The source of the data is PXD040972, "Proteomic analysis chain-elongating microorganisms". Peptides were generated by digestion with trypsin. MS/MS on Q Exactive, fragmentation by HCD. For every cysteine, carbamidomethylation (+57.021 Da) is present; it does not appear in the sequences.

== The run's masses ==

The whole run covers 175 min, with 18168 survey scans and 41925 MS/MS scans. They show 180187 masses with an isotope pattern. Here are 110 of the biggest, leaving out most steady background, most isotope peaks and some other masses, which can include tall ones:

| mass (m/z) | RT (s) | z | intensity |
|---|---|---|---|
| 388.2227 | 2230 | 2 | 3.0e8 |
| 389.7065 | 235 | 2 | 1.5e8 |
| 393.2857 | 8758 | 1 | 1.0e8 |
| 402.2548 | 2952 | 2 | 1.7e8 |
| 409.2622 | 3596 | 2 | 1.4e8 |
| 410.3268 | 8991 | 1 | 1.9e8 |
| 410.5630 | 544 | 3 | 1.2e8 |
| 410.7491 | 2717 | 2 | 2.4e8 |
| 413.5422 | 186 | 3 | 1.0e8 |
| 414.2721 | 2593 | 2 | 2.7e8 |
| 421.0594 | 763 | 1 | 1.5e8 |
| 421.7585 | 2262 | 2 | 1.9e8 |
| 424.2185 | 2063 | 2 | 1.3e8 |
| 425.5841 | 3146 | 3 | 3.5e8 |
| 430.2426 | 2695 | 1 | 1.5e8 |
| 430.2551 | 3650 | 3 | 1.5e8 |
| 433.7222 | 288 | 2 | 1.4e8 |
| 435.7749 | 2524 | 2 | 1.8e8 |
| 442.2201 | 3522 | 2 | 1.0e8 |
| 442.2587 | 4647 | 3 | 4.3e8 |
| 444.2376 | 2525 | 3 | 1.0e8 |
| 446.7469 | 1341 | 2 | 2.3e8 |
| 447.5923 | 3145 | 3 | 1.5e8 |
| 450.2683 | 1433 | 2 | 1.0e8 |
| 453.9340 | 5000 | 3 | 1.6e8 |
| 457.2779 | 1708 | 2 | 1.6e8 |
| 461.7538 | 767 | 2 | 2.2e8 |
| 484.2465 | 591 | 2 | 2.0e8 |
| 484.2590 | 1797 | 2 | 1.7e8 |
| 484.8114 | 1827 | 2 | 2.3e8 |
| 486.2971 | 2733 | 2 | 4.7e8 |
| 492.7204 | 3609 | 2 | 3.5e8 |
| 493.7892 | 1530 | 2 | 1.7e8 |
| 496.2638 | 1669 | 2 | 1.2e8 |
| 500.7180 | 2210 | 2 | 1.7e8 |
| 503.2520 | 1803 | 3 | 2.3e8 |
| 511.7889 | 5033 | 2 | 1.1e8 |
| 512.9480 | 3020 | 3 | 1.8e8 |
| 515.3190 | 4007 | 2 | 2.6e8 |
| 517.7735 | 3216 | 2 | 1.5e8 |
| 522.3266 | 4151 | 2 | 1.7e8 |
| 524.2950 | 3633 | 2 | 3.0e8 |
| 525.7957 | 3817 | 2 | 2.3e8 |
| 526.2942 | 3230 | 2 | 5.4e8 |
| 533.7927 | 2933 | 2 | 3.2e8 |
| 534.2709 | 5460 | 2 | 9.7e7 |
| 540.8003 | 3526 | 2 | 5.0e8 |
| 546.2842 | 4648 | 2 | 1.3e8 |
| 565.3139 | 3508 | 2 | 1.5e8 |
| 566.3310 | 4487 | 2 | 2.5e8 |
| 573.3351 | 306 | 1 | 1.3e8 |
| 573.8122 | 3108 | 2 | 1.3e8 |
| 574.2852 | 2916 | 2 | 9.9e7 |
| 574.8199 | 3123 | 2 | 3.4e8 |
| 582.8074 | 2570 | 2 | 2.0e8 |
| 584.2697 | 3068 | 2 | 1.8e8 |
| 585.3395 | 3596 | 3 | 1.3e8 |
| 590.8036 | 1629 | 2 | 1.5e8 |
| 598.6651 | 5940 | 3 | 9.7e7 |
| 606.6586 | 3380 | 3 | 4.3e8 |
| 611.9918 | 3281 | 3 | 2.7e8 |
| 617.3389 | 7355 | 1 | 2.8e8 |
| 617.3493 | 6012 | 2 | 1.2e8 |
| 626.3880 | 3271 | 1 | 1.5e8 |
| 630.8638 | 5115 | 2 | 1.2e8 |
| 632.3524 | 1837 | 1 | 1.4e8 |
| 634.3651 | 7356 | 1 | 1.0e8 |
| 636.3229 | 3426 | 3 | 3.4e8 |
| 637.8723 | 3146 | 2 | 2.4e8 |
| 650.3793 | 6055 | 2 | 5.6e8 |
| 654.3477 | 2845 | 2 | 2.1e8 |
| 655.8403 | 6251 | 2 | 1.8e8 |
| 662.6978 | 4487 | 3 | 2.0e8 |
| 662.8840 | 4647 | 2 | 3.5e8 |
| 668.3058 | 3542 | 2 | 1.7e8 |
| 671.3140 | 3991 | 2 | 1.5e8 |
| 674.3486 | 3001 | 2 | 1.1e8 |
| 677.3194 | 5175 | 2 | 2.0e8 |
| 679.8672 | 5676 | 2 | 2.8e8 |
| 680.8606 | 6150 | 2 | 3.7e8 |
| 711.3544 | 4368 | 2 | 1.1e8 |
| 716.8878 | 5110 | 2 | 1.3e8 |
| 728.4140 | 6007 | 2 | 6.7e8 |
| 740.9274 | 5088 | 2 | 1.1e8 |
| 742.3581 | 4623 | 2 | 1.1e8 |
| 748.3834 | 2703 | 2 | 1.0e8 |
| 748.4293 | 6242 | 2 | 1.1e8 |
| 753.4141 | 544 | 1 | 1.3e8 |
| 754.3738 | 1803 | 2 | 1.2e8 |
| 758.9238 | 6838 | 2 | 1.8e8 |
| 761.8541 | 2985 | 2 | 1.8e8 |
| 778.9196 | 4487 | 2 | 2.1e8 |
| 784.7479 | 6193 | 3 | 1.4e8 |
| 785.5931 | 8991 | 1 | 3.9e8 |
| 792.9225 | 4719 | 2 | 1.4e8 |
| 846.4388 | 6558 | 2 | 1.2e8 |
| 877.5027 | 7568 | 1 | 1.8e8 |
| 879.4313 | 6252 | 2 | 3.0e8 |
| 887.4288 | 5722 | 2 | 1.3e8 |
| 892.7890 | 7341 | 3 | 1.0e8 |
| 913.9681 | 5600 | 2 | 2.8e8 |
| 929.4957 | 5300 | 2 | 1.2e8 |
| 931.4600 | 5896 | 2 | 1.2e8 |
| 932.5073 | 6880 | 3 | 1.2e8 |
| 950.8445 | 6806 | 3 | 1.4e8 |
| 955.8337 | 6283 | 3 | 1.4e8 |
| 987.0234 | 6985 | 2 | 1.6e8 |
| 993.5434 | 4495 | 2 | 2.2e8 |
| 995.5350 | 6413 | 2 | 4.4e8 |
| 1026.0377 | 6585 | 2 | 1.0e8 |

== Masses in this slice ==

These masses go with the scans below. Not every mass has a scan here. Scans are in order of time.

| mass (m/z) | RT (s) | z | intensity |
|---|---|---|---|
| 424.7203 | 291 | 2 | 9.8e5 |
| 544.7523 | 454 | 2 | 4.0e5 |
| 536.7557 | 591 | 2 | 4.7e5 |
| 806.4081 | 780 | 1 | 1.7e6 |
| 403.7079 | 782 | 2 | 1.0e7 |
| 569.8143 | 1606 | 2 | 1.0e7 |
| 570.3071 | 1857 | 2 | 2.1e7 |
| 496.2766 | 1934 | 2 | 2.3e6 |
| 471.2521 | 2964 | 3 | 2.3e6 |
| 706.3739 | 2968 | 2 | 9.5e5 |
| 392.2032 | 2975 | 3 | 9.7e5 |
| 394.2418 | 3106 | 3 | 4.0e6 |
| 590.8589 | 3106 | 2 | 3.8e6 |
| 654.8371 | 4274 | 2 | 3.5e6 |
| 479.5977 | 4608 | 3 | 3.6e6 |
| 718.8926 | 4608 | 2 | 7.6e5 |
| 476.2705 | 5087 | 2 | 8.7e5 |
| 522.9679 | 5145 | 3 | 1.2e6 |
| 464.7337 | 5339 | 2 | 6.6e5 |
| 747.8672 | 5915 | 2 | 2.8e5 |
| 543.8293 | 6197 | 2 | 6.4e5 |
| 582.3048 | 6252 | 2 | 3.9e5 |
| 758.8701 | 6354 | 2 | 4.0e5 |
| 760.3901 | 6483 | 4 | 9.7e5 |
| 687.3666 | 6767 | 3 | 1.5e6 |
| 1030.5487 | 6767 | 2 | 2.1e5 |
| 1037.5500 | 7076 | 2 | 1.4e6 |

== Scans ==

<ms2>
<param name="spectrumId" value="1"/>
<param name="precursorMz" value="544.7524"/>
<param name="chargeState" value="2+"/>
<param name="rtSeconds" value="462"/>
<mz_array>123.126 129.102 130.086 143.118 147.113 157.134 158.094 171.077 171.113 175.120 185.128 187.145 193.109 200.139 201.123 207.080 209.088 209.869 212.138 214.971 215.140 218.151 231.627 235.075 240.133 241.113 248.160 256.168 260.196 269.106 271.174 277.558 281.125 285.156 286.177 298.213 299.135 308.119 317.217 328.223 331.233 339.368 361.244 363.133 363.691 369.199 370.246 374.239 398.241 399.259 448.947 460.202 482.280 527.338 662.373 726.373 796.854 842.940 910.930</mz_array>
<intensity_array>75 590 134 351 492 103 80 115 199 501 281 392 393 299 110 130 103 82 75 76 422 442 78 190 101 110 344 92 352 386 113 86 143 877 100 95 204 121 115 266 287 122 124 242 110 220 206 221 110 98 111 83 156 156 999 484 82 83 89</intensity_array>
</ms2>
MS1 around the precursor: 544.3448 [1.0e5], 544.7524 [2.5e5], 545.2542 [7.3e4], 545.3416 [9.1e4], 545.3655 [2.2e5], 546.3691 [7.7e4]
Proposed sequence: M(+15.99)SQPM(+15.99)IGHR
Certainty: very strong, 98%
Fragment matches:
| m/z | ion |
|---|---|
| 662.373 | y6-CH4SO |
| 175.120 | y1 |
| 726.373 | y6 |
| 363.133 | b3 |
| 369.199 | y3 |
| 299.135 | b3-CH4SO |
| 235.075 | b2 |
| 482.280 | y4 |
| 207.080 | a2 |
| 171.077 | b2-CH4SO |
| 363.691 | y6++ |
| 158.094 | y1-NH3 |

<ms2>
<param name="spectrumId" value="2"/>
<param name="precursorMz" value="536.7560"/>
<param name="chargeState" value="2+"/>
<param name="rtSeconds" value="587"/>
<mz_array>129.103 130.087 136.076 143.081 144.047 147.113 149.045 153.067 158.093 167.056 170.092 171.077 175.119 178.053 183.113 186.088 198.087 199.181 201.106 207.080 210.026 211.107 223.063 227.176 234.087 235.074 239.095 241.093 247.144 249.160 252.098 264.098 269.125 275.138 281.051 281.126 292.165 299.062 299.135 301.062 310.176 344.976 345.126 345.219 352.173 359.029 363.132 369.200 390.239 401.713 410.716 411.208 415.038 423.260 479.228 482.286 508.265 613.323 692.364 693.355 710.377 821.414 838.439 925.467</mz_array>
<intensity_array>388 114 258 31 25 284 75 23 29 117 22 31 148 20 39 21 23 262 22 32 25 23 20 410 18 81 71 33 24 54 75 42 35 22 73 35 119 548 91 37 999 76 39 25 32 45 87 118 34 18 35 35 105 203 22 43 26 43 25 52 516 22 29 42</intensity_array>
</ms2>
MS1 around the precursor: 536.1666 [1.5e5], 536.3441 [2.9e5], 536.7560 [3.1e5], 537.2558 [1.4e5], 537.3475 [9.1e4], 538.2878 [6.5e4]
Relative to scan 1, this peptide measures about 15.99 Da lighter. The peaks in common include scan 1's b2, b3, y1, y3 and y4. Moved by the same mass: scan 1's y6 to 710.377.
Proposed sequence: M(+15.99)SQPMIGHR
Certainty: very strong, 99%
Fragment matches:
| m/z | ion |
|---|---|
| 710.377 | y6 |
| 175.119 | y1 |
| 369.200 | y3 |
| 299.135 | b3-CH4SO |
| 363.132 | b3 |
| 235.074 | b2 |
| 693.355 | y6-NH3 |
| 613.323 | y5 |
| 482.286 | y4 |
| 925.467 | y8 |
| 345.126 | b3-H2O |
| 411.208 | y7-NH3++ |
| 207.080 | a2 |
| 352.173 | y3-NH3 |
| 171.077 | b2-CH4SO |
| 158.093 | y1-NH3 |
| 838.439 | y7 |
| 821.414 | y7-NH3 |

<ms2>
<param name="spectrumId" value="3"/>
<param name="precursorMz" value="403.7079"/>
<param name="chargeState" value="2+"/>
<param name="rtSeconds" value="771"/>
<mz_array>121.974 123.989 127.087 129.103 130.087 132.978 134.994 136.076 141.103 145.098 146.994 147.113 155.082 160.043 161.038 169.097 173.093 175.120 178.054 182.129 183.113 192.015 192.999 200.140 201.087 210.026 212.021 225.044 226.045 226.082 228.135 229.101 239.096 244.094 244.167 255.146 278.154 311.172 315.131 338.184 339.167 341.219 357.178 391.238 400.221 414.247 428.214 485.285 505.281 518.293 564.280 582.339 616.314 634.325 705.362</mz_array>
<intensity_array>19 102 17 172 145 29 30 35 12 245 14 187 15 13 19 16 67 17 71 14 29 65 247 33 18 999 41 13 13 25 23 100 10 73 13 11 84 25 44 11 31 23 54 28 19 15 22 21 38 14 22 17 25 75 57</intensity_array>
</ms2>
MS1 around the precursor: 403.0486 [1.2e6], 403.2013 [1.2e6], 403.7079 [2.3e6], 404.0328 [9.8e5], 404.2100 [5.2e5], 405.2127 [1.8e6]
Proposed sequence: TAENLMK
Certainty: very strong, 99%
Fragment matches:
| m/z | ion |
|---|---|
| 145.098 | a2 |
| 147.113 | y1 |
| 129.103 | y1-H2O |
| 130.087 | y1-NH3 |
| 278.154 | y2 |
| 634.325 | y5 |
| 173.093 | b2 |
| 705.362 | y6 |
| 357.178 | int(ENL) |
| 315.131 | int(AEN) |
| 505.281 | y4 |
| 339.167 | int(ENL-H2O) |
| 391.238 | y3 |
| 616.314 | y5-H2O |
| 428.214 | int(AENL) |
| 155.082 | b2-H2O |

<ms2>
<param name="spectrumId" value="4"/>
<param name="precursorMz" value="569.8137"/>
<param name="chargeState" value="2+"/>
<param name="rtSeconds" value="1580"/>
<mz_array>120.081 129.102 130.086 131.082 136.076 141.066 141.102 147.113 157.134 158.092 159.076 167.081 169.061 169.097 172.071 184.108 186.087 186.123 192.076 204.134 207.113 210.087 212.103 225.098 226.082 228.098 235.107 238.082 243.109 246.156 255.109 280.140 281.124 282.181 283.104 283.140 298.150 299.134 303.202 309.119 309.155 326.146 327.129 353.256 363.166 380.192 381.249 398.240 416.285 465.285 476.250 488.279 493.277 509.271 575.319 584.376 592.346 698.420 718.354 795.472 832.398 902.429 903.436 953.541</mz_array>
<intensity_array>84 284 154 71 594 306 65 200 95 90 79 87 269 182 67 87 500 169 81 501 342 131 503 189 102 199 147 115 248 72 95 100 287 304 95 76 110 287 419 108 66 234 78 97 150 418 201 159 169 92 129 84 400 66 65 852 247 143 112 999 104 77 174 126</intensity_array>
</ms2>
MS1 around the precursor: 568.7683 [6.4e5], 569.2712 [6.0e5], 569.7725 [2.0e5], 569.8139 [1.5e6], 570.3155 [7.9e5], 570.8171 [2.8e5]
Proposed sequence: ANGTPNPAIVGK
Certainty: very strong, 99%
Fragment matches:
| m/z | ion |
|---|---|
| 795.472 | y8 |
| 584.376 | y6 |
| 212.103 | int(PN) |
| 204.134 | y2 |
| 186.087 | b2 |
| 303.202 | y3 |
| 380.192 | int(PNPA) |
| 493.277 | int(PNPAI) |
| 141.066 | int(GT-H2O) |
| 282.181 | int(PAI) |
| 129.102 | y1-H2O |
| 169.061 | b2-NH3 |
| 243.109 | b3 |
| 592.346 | int(PNPAIV) |
| 326.146 | b4-H2O |
| 381.249 | int(PAIV) |
| 147.113 | y1 |
| 225.098 | b3-H2O |
| 169.097 | int(PA) |
| 186.123 | y2-H2O |
| 416.285 | y4 |
| 398.240 | y8++ |
| 130.086 | y1-NH3 |
| 698.420 | y7 |
| 953.541 | y10 |
| 226.082 | b3-NH3 |
| 158.092 | a2 |
| 184.108 | int(PN-CO) |
| 159.076 | int(GT) |
| 327.129 | b4-NH3 |
| 283.140 | int(NPA) |
| 131.082 | int(GT-CO) |
| 172.071 | int(NG) |
| 309.155 | int(PNP) |
| 141.102 | int(PA-CO) |

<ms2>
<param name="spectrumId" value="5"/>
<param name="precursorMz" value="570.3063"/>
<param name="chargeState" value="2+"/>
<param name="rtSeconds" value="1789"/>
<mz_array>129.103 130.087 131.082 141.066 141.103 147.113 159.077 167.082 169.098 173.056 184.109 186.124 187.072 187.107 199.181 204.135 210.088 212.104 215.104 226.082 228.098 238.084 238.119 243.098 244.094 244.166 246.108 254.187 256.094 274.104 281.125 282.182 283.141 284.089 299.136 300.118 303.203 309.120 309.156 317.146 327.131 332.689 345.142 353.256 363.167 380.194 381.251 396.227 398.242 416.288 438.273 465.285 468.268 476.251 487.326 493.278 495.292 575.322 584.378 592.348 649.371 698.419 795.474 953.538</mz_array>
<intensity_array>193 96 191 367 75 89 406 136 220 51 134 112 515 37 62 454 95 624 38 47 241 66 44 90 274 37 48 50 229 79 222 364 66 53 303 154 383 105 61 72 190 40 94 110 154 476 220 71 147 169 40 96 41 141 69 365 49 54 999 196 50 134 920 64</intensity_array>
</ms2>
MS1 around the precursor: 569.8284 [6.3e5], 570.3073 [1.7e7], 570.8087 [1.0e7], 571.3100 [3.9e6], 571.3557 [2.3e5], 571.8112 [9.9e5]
Compared with scan 4, this peptide measures about 0.99 Da heavier. The peaks in common include that scan's y2, y3, y4, y6, y7, y8, y8++ and y10. Moved by the same mass: scan 4's b2 to 187.072, b3 to 244.094.
Proposed sequence: AN(+0.98)GTPNPAIVGK
Certainty: very strong, 99%
Fragment matches:
| m/z | ion |
|---|---|
| 584.378 | y6 |
| 795.474 | y8 |
| 212.104 | int(PN) |
| 187.072 | b2 |
| 380.194 | int(PNPA) |
| 204.135 | y2 |
| 159.077 | a2 |
| 303.203 | y3 |
| 493.278 | int(PNPAI) |
| 282.182 | int(PAI) |
| 244.094 | b3 |
| 256.094 | int(N(+0.98)GT-H2O) |
| 381.251 | int(PAIV) |
| 169.098 | int(PA) |
| 592.348 | int(PNPAIV) |
| 129.103 | y1-H2O |
| 327.131 | b4-H2O |
| 416.288 | y4 |
| 398.242 | y8++ |
| 698.419 | y7 |
| 184.109 | int(PN-CO) |
| 186.124 | y2-H2O |
| 130.087 | y1-NH3 |
| 345.142 | b4 |
| 147.113 | y1 |
| 274.104 | int(N(+0.98)GT) |
| 141.103 | int(PA-CO) |
| 317.146 | a4 |
| 396.227 | int(NPAI) |
| 487.326 | y5 |
| 283.141 | int(NPA) |
| 953.538 | y10 |
| 309.156 | int(PNP) |
| 173.056 | int(N(+0.98)G) |
| 226.082 | b3-H2O |
| 468.268 | y10-H2O++ |
| 438.273 | int(PAIVG) |
| 187.107 | y2-NH3 |

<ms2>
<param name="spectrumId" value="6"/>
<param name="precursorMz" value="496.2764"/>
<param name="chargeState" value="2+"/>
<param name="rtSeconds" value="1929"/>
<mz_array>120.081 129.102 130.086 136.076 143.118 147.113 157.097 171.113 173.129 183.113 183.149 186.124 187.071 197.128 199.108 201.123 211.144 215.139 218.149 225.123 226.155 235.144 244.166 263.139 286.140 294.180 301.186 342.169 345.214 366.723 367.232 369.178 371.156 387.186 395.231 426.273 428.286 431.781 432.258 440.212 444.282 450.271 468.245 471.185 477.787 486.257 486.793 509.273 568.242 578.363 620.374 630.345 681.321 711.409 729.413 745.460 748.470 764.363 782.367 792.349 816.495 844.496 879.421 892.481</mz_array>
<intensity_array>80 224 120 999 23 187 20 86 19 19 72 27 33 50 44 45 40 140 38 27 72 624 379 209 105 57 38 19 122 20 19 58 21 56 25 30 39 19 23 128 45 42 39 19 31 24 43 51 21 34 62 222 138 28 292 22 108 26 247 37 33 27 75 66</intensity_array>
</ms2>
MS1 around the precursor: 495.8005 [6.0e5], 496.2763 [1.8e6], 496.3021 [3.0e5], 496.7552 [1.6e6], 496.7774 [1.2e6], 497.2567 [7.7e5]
Proposed sequence: VYVGEVTPK
Certainty: very strong, 99%
Fragment matches:
| m/z | ion |
|---|---|
| 136.076 | immonium Y |
| 235.144 | a2 |
| 244.166 | y2 |
| 729.413 | y7 |
| 129.102 | y1-H2O |
| 630.345 | y6 |
| 263.139 | b2 |
| 147.113 | y1 |
| 345.214 | y3 |
| 130.086 | y1-NH3 |
| 286.140 | int(VGE) |
| 171.113 | int(TP-CO) |
| 226.155 | y2-H2O |
| 892.481 | y8 |
| 387.186 | int(GEVT) |
| 444.282 | y4 |
| 201.123 | int(VT) |
| 199.108 | int(TP) |
| 187.071 | int(GE) |
| 426.273 | y4-H2O |
| 711.409 | y7-H2O |
| 157.097 | int(VG) |
| 183.113 | int(VT-H2O) |
| 173.129 | int(VT-CO) |

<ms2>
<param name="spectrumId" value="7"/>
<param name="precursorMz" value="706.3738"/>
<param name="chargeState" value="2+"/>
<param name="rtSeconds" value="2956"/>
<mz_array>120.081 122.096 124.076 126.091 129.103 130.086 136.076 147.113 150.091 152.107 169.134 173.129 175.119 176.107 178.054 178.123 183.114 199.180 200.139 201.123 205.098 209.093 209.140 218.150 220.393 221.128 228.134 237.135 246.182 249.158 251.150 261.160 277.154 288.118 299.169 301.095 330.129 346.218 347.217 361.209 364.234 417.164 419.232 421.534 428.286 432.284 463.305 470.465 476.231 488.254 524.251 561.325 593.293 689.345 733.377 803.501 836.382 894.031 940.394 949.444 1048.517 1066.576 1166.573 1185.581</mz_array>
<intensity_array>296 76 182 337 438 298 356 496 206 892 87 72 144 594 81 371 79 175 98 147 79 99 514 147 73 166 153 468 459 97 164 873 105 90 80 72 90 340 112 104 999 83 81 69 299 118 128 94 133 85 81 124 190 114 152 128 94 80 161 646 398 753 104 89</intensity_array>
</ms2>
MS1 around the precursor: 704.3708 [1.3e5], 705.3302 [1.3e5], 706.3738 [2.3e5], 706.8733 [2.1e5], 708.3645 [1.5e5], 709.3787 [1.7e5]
Proposed sequence: LLHVSEASVDDVK
Certainty: very strong, 99%
Fragment matches:
| m/z | ion |
|---|---|
| 364.234 | b3 |
| 949.444 | y9 |
| 147.113 | y1 |
| 246.182 | y2 |
| 129.103 | y1-H2O |
| 1048.517 | y10 |
| 130.086 | y1-NH3 |
| 593.293 | y11++ |
| 199.180 | a2 |
| 733.377 | y7 |
| 476.231 | y4 |
| 463.305 | b4 |
| 361.209 | y3 |
| 1166.573 | b11 |
| 330.129 | int(VDD) |
| 288.118 | int(SEA) |
| 1185.581 | y11 |
| 417.164 | int(SVDD) |
| 419.232 | b8++ |

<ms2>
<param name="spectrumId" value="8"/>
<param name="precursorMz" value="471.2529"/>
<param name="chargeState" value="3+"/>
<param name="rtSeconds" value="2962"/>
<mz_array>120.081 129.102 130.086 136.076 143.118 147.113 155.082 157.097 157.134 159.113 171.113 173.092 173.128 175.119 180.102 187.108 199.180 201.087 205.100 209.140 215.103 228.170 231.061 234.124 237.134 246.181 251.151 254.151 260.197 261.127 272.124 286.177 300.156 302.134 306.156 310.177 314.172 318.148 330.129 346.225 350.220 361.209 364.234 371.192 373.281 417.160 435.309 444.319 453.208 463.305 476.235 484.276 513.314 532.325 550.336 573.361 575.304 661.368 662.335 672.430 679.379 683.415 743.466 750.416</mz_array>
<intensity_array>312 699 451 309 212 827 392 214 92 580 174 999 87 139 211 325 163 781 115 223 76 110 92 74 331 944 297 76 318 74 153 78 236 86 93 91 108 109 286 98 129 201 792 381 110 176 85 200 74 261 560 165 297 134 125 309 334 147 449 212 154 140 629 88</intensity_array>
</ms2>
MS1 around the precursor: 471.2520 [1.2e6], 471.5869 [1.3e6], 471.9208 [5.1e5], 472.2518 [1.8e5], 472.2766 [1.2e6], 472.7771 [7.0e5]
The same neutral mass as scan 7, at another charge and at about the same time. Recurring here: scan 7's b3, b4, y1, y2, y3 and y4.
Proposed sequence: LLHVSEASVDDVK
Certainty: very strong, 98%
Fragment matches:
| m/z | ion |
|---|---|
| 246.181 | y2 |
| 147.113 | y1 |
| 364.234 | b3 |
| 129.102 | y1-H2O |
| 476.235 | y4 |
| 130.086 | y1-NH3 |
| 662.335 | y6 |
| 575.304 | y5 |
| 330.129 | int(VDD) |
| 463.305 | b4 |
| 361.209 | y3 |
| 417.160 | int(SVDD) |
| 199.180 | a2 |
| 679.379 | b6 |
| 661.368 | b6-H2O |
| 532.325 | b5-H2O |
| 350.220 | int(LHV) |
| 550.336 | b5 |
| 228.170 | y2-H2O |
| 346.225 | b3-H2O |
| 750.416 | b7 |
| 302.134 | int(SVD) |
| 435.309 | a4 |
| 453.208 | int(HVSE) |

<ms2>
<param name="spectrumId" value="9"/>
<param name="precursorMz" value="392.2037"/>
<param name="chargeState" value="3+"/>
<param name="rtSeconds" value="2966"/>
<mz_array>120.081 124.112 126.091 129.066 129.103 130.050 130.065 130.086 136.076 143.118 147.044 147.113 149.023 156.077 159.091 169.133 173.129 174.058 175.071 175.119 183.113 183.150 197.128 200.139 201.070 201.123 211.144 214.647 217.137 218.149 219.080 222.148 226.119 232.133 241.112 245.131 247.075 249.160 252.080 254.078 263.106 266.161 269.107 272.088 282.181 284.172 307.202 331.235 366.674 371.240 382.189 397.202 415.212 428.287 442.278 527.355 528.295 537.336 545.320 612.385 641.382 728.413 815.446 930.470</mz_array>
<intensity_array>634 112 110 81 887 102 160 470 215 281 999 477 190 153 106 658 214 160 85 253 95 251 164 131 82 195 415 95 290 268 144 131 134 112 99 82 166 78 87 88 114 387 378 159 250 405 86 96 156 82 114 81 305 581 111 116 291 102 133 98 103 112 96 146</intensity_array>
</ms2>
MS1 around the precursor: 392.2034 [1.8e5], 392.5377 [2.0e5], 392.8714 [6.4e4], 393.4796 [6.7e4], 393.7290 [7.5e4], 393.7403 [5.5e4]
Proposed sequence: IMDSSLIMHK
Certainty: very strong, 99%
Fragment matches:
| m/z | ion |
|---|---|
| 129.103 | y1-H2O |
| 147.113 | y1 |
| 130.086 | y1-NH3 |
| 284.172 | y2 |
| 266.161 | y2-H2O |
| 415.212 | y3 |
| 528.295 | y4 |
| 217.137 | a2 |
| 930.470 | y8 |
| 728.413 | y6 |
| 641.382 | y5 |
| 815.446 | y7 |
| 245.131 | b2 |
| 397.202 | y3-H2O |

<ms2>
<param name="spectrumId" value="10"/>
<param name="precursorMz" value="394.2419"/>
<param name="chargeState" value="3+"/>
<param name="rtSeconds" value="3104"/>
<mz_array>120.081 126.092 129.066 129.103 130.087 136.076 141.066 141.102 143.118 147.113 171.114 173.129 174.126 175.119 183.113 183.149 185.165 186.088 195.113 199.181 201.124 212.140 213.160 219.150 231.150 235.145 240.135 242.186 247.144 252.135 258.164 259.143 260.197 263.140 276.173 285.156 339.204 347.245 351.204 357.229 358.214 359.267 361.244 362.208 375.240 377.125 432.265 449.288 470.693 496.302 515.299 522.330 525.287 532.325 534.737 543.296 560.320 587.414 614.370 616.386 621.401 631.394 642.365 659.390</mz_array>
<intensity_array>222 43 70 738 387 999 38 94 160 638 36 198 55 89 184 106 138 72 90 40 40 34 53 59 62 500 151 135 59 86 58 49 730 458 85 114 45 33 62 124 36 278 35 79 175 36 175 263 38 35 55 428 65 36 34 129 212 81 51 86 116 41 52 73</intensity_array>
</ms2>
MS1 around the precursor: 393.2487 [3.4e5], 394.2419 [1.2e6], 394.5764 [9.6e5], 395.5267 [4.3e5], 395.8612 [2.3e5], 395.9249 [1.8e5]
Proposed sequence: KFVGQVYVLK
Certainty: very strong, 99%
Fragment matches:
| m/z | ion |
|---|---|
| 136.076 | immonium Y |
| 129.103 | y1-H2O |
| 260.197 | y2 |
| 147.113 | y1 |
| 235.145 | int(VY-CO) |
| 263.140 | int(VY) |
| 522.330 | y4 |
| 130.087 | y1-NH3 |
| 359.267 | y3 |
| 120.081 | immonium F |
| 560.320 | b5 |
| 375.240 | b3 |
| 432.265 | b4 |
| 185.165 | int(VL-CO) |
| 242.186 | y2-H2O |
| 543.296 | b5-NH3 |
| 357.229 | b3-H2O |
| 621.401 | y5 |
| 285.156 | int(VGQ) |
| 276.173 | b2 |
| 362.208 | int(VYV) |
| 659.390 | b6 |
| 186.088 | int(GQ) |
| 247.144 | int(FV) |
| 219.150 | int(FV-CO) |
| 258.164 | b2-H2O |
| 213.160 | int(VL) |
| 642.365 | b6-NH3 |
| 259.143 | b2-NH3 |
| 631.394 | a6 |
| 358.214 | b3-NH3 |
| 532.325 | a5 |
| 347.245 | a3 |

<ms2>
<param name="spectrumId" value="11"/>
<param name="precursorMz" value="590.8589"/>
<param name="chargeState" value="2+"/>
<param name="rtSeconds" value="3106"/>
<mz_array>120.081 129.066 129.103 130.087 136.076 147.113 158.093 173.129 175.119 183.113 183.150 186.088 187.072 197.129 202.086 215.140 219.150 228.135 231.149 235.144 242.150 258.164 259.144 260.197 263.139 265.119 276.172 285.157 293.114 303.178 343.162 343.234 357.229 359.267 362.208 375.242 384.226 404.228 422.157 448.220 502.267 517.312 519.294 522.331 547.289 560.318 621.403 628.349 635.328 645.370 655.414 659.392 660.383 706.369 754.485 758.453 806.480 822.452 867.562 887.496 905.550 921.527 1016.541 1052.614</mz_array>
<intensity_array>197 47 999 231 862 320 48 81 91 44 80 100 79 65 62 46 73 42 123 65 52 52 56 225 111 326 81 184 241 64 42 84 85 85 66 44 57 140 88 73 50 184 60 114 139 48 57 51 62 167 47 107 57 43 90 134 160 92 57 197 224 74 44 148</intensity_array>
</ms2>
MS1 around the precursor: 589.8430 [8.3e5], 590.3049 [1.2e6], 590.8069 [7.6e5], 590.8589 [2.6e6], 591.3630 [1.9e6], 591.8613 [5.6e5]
Same neutral mass as scan 10, at another charge and at about the same time. Recurring here: that scan's b3, b5, b6, y1, y2, y3, y4 and y5.
Proposed sequence: KFVGQVYVLK
Certainty: very strong, 99%
Fragment matches:
| m/z | ion |
|---|---|
| 129.103 | y1-H2O |
| 136.076 | immonium Y |
| 147.113 | y1 |
| 130.087 | y1-NH3 |
| 260.197 | y2 |
| 905.550 | y8 |
| 120.081 | immonium F |
| 285.157 | int(VGQ) |
| 806.480 | y7 |
| 1052.614 | y9 |
| 522.331 | y4 |
| 659.392 | b6 |
| 822.452 | b7 |
| 357.229 | b3-H2O |
| 359.267 | y3 |
| 276.172 | b2 |
| 921.527 | b8 |
| 448.220 | int(GQVY) |
| 362.208 | int(VYV) |
| 621.403 | y5 |
| 384.226 | int(VGQV) |
| 259.144 | b2-NH3 |
| 258.164 | b2-H2O |
| 560.318 | b5 |
| 375.242 | b3 |

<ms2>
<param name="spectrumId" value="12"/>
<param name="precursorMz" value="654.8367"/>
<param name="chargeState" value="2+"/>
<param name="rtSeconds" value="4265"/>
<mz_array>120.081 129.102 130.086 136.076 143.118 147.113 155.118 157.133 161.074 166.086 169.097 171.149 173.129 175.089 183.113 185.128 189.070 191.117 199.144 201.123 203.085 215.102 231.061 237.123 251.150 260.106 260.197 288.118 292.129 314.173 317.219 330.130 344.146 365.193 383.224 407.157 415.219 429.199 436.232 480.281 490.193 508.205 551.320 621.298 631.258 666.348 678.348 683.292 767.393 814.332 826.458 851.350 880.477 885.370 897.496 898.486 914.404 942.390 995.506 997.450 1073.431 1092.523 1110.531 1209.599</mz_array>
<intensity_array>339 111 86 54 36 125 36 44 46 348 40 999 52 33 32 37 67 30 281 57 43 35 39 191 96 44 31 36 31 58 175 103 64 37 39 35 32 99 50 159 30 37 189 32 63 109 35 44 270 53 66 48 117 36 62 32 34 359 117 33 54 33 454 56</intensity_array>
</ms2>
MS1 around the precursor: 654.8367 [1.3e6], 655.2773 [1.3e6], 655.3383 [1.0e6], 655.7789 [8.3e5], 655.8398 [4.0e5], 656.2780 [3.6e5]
Proposed sequence: VVDDITDAYGIK
Certainty: very strong, 99%
Fragment matches:
| m/z | ion |
|---|---|
| 171.149 | a2 |
| 1110.531 | y10 |
| 199.144 | b2 |
| 767.393 | y7 |
| 551.320 | y5 |
| 317.219 | y3 |
| 480.281 | y4 |
| 147.113 | y1 |
| 880.477 | y8 |
| 995.506 | y9 |
| 129.102 | y1-H2O |
| 666.348 | y6 |
| 330.130 | int(VDD) |
| 429.199 | b4 |
| 130.086 | y1-NH3 |
| 344.146 | int(DDI) |
| 314.173 | b3 |
| 1209.599 | y11 |
| 136.076 | immonium Y |
| 231.061 | int(DD) |
| 288.118 | int(TDA) |
| 407.157 | int(DAYG) |
| 215.102 | int(VD) |
| 1092.523 | y10-H2O |
| 292.129 | int(AYG) |
| 260.197 | y2 |

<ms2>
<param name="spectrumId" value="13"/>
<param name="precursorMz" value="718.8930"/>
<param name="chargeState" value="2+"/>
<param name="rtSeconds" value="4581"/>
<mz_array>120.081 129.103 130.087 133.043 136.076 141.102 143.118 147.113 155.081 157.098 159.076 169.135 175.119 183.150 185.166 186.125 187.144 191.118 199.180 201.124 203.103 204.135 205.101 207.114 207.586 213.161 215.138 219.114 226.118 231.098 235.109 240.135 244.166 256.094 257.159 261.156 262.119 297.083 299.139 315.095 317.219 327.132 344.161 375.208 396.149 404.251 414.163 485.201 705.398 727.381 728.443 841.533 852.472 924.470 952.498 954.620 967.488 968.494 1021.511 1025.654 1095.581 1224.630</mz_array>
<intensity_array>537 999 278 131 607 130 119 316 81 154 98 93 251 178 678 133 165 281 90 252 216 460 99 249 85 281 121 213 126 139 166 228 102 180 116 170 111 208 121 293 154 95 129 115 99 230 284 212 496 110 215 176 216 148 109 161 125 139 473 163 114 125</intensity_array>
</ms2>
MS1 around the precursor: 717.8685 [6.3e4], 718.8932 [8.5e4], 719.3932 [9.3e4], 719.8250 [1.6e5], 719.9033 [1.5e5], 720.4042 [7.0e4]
Proposed sequence: IVEKDFPGFSIGK
Certainty: very strong, 99%
Fragment matches:
| m/z | ion |
|---|---|
| 129.103 | y1-H2O |
| 185.166 | a2 |
| 120.081 | immonium F |
| 705.398 | y7 |
| 204.135 | y2 |
| 147.113 | y1 |
| 213.161 | b2 |
| 130.087 | y1-NH3 |
| 404.251 | y4 |
| 852.472 | y8 |
| 317.219 | y3 |
| 968.494 | y9 iso1 |
| 186.125 | y2-H2O |
| 967.488 | y9 |
| 1224.630 | y11 |
| 1095.581 | y10 |

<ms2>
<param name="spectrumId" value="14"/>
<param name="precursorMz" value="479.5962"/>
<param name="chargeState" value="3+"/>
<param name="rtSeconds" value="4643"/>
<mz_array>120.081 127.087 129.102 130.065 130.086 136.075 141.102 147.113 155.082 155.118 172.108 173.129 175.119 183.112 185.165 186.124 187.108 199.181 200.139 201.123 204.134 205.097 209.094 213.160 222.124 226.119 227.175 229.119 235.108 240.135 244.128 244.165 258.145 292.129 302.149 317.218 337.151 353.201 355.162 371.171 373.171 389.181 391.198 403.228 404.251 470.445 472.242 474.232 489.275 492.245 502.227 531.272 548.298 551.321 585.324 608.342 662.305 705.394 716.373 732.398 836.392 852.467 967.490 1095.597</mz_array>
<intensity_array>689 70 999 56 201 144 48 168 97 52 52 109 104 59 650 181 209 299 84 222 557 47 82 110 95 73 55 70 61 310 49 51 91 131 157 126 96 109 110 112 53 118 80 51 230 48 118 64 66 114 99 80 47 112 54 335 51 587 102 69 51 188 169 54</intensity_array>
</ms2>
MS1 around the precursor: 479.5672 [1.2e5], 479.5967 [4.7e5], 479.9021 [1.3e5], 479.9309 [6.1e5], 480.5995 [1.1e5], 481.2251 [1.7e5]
Same neutral mass as scan 13, at another charge. The peaks in common include that scan's y1, y2, y3, y4, y7, y8, y9 and y10.
Proposed sequence: IVEKDFPGFSIGK
Certainty: very strong, 99%
Fragment matches:
| m/z | ion |
|---|---|
| 129.102 | y1-H2O |
| 120.081 | immonium F |
| 185.165 | a2 |
| 705.394 | y7 |
| 204.134 | y2 |
| 608.342 | y6 |
| 240.135 | int(EK-H2O) |
| 404.251 | y4 |
| 201.123 | int(SI) |
| 187.108 | y2-NH3 |
| 130.086 | y1-NH3 |
| 852.467 | y8 |
| 186.124 | y2-H2O |
| 967.490 | y9 |
| 147.113 | y1 |
| 302.149 | int(FPG) |
| 292.129 | int(GFS) |
| 317.218 | y3 |
| 472.242 | int(VEKD) |
| 389.181 | int(PGFS) |
| 551.321 | y5 |
| 355.162 | int(EKD-H2O) |
| 213.160 | b2 |
| 353.201 | y7++ |
| 173.129 | int(SI-CO) |
| 155.082 | int(PG) |
| 258.145 | int(EK) |
| 391.198 | int(KDF) |
| 229.119 | int(VE) |
| 127.087 | int(PG-CO) |
| 732.398 | b6 |
| 235.108 | int(FS) |
| 183.112 | int(SI-H2O) |
| 1095.597 | y10 |
| 585.324 | b5 |
| 373.171 | int(EKD) |
| 244.128 | int(KD) |
| 548.298 | y10++ |
| 205.097 | int(GF) |

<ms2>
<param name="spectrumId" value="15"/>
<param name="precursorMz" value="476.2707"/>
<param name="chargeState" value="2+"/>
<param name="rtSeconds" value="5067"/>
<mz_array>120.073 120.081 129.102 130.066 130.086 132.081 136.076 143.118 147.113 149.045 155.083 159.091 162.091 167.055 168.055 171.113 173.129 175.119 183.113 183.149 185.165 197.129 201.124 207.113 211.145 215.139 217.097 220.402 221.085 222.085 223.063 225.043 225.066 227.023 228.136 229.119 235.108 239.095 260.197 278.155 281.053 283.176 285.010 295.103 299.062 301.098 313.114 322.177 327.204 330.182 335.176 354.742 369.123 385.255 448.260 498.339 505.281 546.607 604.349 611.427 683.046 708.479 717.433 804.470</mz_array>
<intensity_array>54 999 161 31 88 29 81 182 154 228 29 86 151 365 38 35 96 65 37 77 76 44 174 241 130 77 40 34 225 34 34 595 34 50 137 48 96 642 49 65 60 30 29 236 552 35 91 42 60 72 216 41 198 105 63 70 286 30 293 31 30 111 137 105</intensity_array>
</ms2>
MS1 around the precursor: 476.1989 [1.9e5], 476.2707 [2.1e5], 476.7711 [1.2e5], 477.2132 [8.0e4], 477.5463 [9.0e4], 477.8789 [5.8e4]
Proposed sequence: FSIVGIGMK
Certainty: very strong, 99%
Fragment matches:
| m/z | ion |
|---|---|
| 120.081 | immonium F |
| 604.349 | y6 |
| 505.281 | y5 |
| 207.113 | a2 |
| 335.176 | y3 |
| 129.102 | y1-H2O |
| 147.113 | y1 |
| 228.136 | int(GIG) |
| 717.433 | y7 |
| 804.470 | y8 |
| 235.108 | b2 |
| 130.086 | y1-NH3 |
| 330.182 | b3-H2O |
| 278.155 | y2 |
| 448.260 | y4 |
| 327.204 | int(VGIG) |
| 217.097 | b2-H2O |

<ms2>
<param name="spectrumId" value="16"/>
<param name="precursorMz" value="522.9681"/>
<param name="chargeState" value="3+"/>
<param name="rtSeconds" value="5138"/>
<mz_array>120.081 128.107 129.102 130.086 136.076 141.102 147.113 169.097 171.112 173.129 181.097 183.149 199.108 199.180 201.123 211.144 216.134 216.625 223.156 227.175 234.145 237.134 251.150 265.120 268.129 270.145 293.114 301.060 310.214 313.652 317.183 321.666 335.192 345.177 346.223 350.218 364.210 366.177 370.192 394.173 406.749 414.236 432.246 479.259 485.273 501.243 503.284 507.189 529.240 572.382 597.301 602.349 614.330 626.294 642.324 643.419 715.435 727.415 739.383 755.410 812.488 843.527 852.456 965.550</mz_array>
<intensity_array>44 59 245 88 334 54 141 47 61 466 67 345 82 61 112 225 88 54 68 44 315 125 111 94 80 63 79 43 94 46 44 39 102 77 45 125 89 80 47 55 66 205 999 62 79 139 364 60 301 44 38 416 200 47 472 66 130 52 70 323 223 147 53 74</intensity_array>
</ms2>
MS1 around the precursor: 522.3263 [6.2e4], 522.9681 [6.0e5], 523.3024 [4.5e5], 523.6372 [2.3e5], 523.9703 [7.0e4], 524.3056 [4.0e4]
Proposed sequence: YEVHLIPLVAPTSK
Certainty: very strong, 99%
Fragment matches:
| m/z | ion |
|---|---|
| 432.246 | y4 |
| 642.324 | b5 |
| 602.349 | y6 |
| 503.284 | y5 |
| 183.149 | int(IP-CO) |
| 136.076 | immonium Y |
| 755.410 | b6 |
| 234.145 | y2 |
| 529.240 | b4 |
| 129.102 | y1-H2O |
| 211.144 | int(IP) |
| 812.488 | y8 |
| 414.236 | y4-H2O |
| 614.330 | a5 |
| 147.113 | y1 |
| 501.243 | a4 |
| 715.435 | y7 |
| 237.134 | int(VH) |
| 350.218 | int(VHL) |
| 251.150 | int(HL) |
| 335.192 | y3 |
| 310.214 | int(PLV) |
| 216.134 | y2-H2O |
| 130.086 | y1-NH3 |
| 199.108 | int(PT) |
| 366.177 | int(EVH) |
| 485.273 | y5-H2O |
| 293.114 | b2 |
| 965.550 | b8 |
| 223.156 | int(HL-CO) |
| 181.097 | int(PT-H2O) |
| 406.749 | y8++ |
| 270.145 | int(APT) |
| 479.259 | int(EVHL) |
| 171.112 | int(VA) |
| 199.180 | int(LI-CO) |
| 216.625 | y4++ |
| 141.102 | int(AP-CO) |
| 852.456 | b7 |
| 727.415 | a6 |
| 169.097 | int(AP) |
| 227.175 | int(LI) |
| 317.183 | y3-H2O |
| 321.666 | b5++ |

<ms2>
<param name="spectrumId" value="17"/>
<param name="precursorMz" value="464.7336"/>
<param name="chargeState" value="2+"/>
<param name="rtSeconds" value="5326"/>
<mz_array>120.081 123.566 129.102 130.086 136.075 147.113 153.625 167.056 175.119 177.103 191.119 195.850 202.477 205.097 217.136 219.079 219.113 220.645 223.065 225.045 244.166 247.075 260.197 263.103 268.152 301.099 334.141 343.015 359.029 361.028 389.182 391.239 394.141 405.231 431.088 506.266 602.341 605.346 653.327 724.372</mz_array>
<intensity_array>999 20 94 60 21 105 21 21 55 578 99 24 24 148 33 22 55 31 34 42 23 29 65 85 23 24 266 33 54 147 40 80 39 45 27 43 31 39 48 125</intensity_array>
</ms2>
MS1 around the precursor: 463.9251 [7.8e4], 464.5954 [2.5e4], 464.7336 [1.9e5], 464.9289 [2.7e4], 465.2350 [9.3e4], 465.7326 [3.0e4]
Proposed sequence: GFAFDMIK
Certainty: very strong, 99%
Fragment matches:
| m/z | ion |
|---|---|
| 120.081 | immonium F |
| 177.103 | a2 |
| 334.141 | int(AFD) |
| 205.097 | b2 |
| 724.372 | y6 |
| 147.113 | y1 |
| 191.119 | int(FA-CO) |
| 129.102 | y1-H2O |
| 263.103 | int(FD) |
| 391.239 | y3 |
| 260.197 | y2 |
| 130.086 | y1-NH3 |
| 219.113 | int(FA) |
| 653.327 | y5 |
| 506.266 | y4 |
| 394.141 | int(FDM) |
| 247.075 | int(DM) |
| 219.079 | int(DM-CO) |

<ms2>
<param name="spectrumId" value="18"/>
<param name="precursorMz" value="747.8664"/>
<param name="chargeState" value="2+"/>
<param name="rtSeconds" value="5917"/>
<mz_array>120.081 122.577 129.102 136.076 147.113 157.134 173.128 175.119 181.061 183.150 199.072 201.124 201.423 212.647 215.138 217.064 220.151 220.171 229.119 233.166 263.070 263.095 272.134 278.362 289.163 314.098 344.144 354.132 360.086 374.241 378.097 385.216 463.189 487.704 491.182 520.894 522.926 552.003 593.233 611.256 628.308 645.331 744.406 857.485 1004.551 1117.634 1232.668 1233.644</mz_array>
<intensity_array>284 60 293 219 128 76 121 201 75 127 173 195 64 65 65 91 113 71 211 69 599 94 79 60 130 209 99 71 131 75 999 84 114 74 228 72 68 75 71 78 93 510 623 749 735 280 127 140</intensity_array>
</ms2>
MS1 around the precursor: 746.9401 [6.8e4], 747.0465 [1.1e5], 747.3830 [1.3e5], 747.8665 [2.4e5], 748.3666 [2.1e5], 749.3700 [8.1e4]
Proposed sequence: M(+15.99)DDLFLVNEINR
Certainty: very strong, 99%
Fragment matches:
| m/z | ion |
|---|---|
| 378.097 | b3 |
| 857.485 | y7 |
| 1004.551 | y8 |
| 744.406 | y6 |
| 263.070 | b2 |
| 645.331 | y5 |
| 120.081 | immonium F |
| 1117.634 | y9 |
| 491.182 | b4 |
| 229.119 | int(DL) |
| 314.098 | b3-CH4SO |
| 175.119 | y1 |
| 201.124 | int(DL-CO) |
| 199.072 | b2-CH4SO |
| 360.086 | b3-H2O |
| 289.163 | y2 |
| 1232.668 | y10 |
| 463.189 | a4 |
| 344.144 | int(DDL) |
| 628.308 | y5-NH3 |
| 272.134 | y2-NH3 |

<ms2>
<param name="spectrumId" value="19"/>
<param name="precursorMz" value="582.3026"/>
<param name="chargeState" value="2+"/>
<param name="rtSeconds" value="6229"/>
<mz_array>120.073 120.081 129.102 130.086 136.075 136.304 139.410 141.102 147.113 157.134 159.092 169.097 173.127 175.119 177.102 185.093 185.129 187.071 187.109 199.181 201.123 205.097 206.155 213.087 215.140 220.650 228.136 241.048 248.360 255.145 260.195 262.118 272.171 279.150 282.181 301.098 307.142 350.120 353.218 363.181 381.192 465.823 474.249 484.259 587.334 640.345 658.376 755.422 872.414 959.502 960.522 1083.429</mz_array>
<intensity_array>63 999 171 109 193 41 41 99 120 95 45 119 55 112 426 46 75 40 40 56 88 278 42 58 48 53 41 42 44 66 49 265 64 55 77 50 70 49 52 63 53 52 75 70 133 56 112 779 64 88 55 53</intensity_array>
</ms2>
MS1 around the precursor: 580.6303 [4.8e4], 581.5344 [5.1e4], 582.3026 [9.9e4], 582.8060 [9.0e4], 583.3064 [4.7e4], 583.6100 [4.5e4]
Proposed sequence: GFGFPALAMPR
Certainty: very strong, 99%
Fragment matches:
| m/z | ion |
|---|---|
| 120.081 | immonium F |
| 755.422 | y7 |
| 177.102 | a2 |
| 205.097 | b2 |
| 262.118 | b3 |
| 587.334 | y5 |
| 169.097 | int(PA) |
| 658.376 | y6 |
| 175.119 | y1 |
| 141.102 | int(PA-CO) |
| 157.134 | int(AL-CO) |
| 282.181 | int(PAL) |
| 185.129 | int(AL) |
| 474.249 | y4 |
| 484.259 | int(PALAM) |
| 255.145 | y2-NH3 |
| 272.171 | y2 |
| 353.218 | int(PALA) |

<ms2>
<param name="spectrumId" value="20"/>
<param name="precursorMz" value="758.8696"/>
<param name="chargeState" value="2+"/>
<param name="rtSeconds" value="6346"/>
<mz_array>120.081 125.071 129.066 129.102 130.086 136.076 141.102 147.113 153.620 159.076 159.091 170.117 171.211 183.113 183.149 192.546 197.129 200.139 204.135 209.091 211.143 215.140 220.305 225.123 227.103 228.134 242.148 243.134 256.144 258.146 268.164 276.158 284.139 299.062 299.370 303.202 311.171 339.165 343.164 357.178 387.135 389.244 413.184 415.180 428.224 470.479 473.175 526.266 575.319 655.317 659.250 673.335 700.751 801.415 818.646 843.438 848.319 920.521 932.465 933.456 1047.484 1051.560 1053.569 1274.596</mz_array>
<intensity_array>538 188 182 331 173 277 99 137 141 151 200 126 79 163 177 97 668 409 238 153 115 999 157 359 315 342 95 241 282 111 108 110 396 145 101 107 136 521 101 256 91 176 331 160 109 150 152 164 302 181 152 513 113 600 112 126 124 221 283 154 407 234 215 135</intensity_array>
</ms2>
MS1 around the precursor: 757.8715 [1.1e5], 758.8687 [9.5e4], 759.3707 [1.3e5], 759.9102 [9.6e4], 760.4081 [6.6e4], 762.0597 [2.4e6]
Proposed sequence: EINIDMPEWIEK
Certainty: very strong, 99%
Fragment matches:
| m/z | ion |
|---|---|
| 215.140 | a2 |
| 801.415 | y6 |
| 339.165 | b3-H2O |
| 1047.484 | y8 |
| 225.123 | b2-H2O |
| 129.102 | y1-H2O |
| 413.184 | int(PEW) |
| 575.319 | y4 |
| 357.178 | b3 |
| 243.134 | b2 |
| 159.091 | immonium W |
| 389.244 | y3 |
| 130.086 | y1-NH3 |
| 526.266 | int(PEWI) |
| 147.113 | y1 |
| 258.146 | y2-H2O |
| 276.158 | y2 |
| 343.164 | int(NID) |

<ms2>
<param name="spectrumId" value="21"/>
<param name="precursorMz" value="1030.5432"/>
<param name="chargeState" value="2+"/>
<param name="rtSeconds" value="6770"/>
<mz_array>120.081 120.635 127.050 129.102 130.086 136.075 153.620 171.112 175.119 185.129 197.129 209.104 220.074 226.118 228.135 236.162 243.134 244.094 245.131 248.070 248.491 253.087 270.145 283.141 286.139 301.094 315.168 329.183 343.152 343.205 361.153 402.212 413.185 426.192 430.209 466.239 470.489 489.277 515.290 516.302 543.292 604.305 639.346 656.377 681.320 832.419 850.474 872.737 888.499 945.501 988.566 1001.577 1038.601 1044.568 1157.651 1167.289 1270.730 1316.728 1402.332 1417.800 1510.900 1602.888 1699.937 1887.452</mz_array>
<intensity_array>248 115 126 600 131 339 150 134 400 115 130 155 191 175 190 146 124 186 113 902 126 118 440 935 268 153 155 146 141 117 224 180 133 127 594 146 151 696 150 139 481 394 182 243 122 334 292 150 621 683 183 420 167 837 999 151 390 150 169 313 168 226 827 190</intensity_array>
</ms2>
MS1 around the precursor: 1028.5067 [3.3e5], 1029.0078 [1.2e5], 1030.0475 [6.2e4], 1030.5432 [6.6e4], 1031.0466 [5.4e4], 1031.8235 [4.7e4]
Proposed sequence: SCLPGQFIIVIIDDKGER
Certainty: very strong, 99%
Fragment matches:
| m/z | ion |
|---|---|
| 1157.651 | y10 |
| 283.141 | int(PGQ) |
| 248.070 | b2 |
| 1044.568 | y9 |
| 489.277 | y4 |
| 945.501 | y8 |
| 430.209 | int(PGQF) |
| 543.292 | int(PGQFI) |
| 175.119 | y1 |
| 604.305 | y5 |
| 1270.730 | y11 |
| 832.419 | y7 |
| 1417.800 | y12 |
| 120.081 | immonium F |
| 656.377 | int(PGQFII) |
| 1602.888 | y14 |
| 361.153 | b3 |
| 220.074 | a2 |
| 315.168 | int(KGE) |

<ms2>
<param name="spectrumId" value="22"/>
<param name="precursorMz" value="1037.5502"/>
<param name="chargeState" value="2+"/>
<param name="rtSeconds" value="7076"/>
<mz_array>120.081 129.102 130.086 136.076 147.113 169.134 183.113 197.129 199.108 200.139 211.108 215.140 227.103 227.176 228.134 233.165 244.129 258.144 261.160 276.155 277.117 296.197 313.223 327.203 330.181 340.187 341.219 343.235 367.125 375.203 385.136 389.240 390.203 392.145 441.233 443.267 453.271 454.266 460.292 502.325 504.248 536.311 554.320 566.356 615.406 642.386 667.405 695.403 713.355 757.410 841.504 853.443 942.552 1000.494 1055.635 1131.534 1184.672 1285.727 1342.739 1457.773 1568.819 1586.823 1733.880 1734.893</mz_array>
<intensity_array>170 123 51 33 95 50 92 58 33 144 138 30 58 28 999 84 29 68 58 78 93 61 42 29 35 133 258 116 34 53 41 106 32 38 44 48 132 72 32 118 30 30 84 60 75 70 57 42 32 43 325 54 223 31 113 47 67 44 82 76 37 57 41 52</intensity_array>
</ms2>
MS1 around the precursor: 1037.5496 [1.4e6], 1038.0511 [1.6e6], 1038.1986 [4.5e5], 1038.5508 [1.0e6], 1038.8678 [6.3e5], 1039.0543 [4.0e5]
Proposed sequence: LNIFEDGTEITPELLIEK
Certainty: very strong, 99%
Fragment matches:
| m/z | ion |
|---|---|
| 228.134 | b2 |
| 841.504 | y7 |
| 341.219 | b3 |
| 942.552 | y8 |
| 120.081 | immonium F |
| 200.139 | a2 |
| 211.108 | b2-NH3 |
| 340.187 | int(PEL) |
| 453.271 | int(PELL) |
| 129.102 | y1-H2O |
| 502.325 | y4 |
| 1055.635 | y9 |
| 389.240 | y3 |
| 147.113 | y1 |
| 277.117 | int(FE) |
| 233.165 | int(IF-CO) |
| 1342.739 | y12 |
| 276.155 | y2 |
| 1457.773 | y13 |
| 615.406 | y5 |
| 258.144 | y2-H2O |
| 1184.672 | y10 |
| 566.356 | int(PELLI) |
| 227.103 | int(PE) |
| 197.129 | int(IT-H2O) |
| 261.160 | int(IF) |
| 1586.823 | y14 |
| 375.203 | int(NIF) |
| 1734.893 | y15 iso1 |
| 130.086 | y1-NH3 |
| 441.233 | int(EITP) |
| 1285.727 | y11 |
| 313.223 | a3 |
| 1733.880 | y15 |
| 392.145 | int(FED) |
| 1568.819 | y14-H2O |
| 199.108 | int(TP) |
| 390.203 | int(IFE) |
| 215.140 | int(IT) |
| 504.248 | int(NIFE) |
| 227.176 | int(LL) |

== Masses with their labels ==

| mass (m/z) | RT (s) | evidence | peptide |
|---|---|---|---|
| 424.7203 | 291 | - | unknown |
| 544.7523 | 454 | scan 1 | M(+15.99)SQPM(+15.99)IGHR |
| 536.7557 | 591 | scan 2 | M(+15.99)SQPMIGHR |
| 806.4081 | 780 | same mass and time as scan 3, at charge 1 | TAENLMK |
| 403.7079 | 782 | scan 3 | TAENLMK |
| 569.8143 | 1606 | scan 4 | ANGTPNPAIVGK |
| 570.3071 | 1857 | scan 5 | AN(+0.98)GTPNPAIVGK |
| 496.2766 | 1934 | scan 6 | VYVGEVTPK |
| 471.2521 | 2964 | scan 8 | LLHVSEASVDDVK |
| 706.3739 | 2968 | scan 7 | LLHVSEASVDDVK |
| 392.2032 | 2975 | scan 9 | IMDSSLIMHK |
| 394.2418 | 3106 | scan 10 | KFVGQVYVLK |
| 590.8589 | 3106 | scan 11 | KFVGQVYVLK |
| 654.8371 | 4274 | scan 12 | VVDDITDAYGIK |
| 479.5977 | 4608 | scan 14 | IVEKDFPGFSIGK |
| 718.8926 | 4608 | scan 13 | IVEKDFPGFSIGK |
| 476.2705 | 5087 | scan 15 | FSIVGIGMK |
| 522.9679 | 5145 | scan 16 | YEVHLIPLVAPTSK |
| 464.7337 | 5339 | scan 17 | GFAFDMIK |
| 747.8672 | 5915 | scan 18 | M(+15.99)DDLFLVNEINR |
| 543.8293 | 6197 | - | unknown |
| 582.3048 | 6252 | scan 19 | GFGFPALAMPR |
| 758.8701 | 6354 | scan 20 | EINIDMPEWIEK |
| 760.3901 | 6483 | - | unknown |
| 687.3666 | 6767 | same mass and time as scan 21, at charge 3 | SCLPGQFIIVIIDDKGER |
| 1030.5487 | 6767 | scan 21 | SCLPGQFIIVIIDDKGER |
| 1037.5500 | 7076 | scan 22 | LNIFEDGTEITPELLIEK |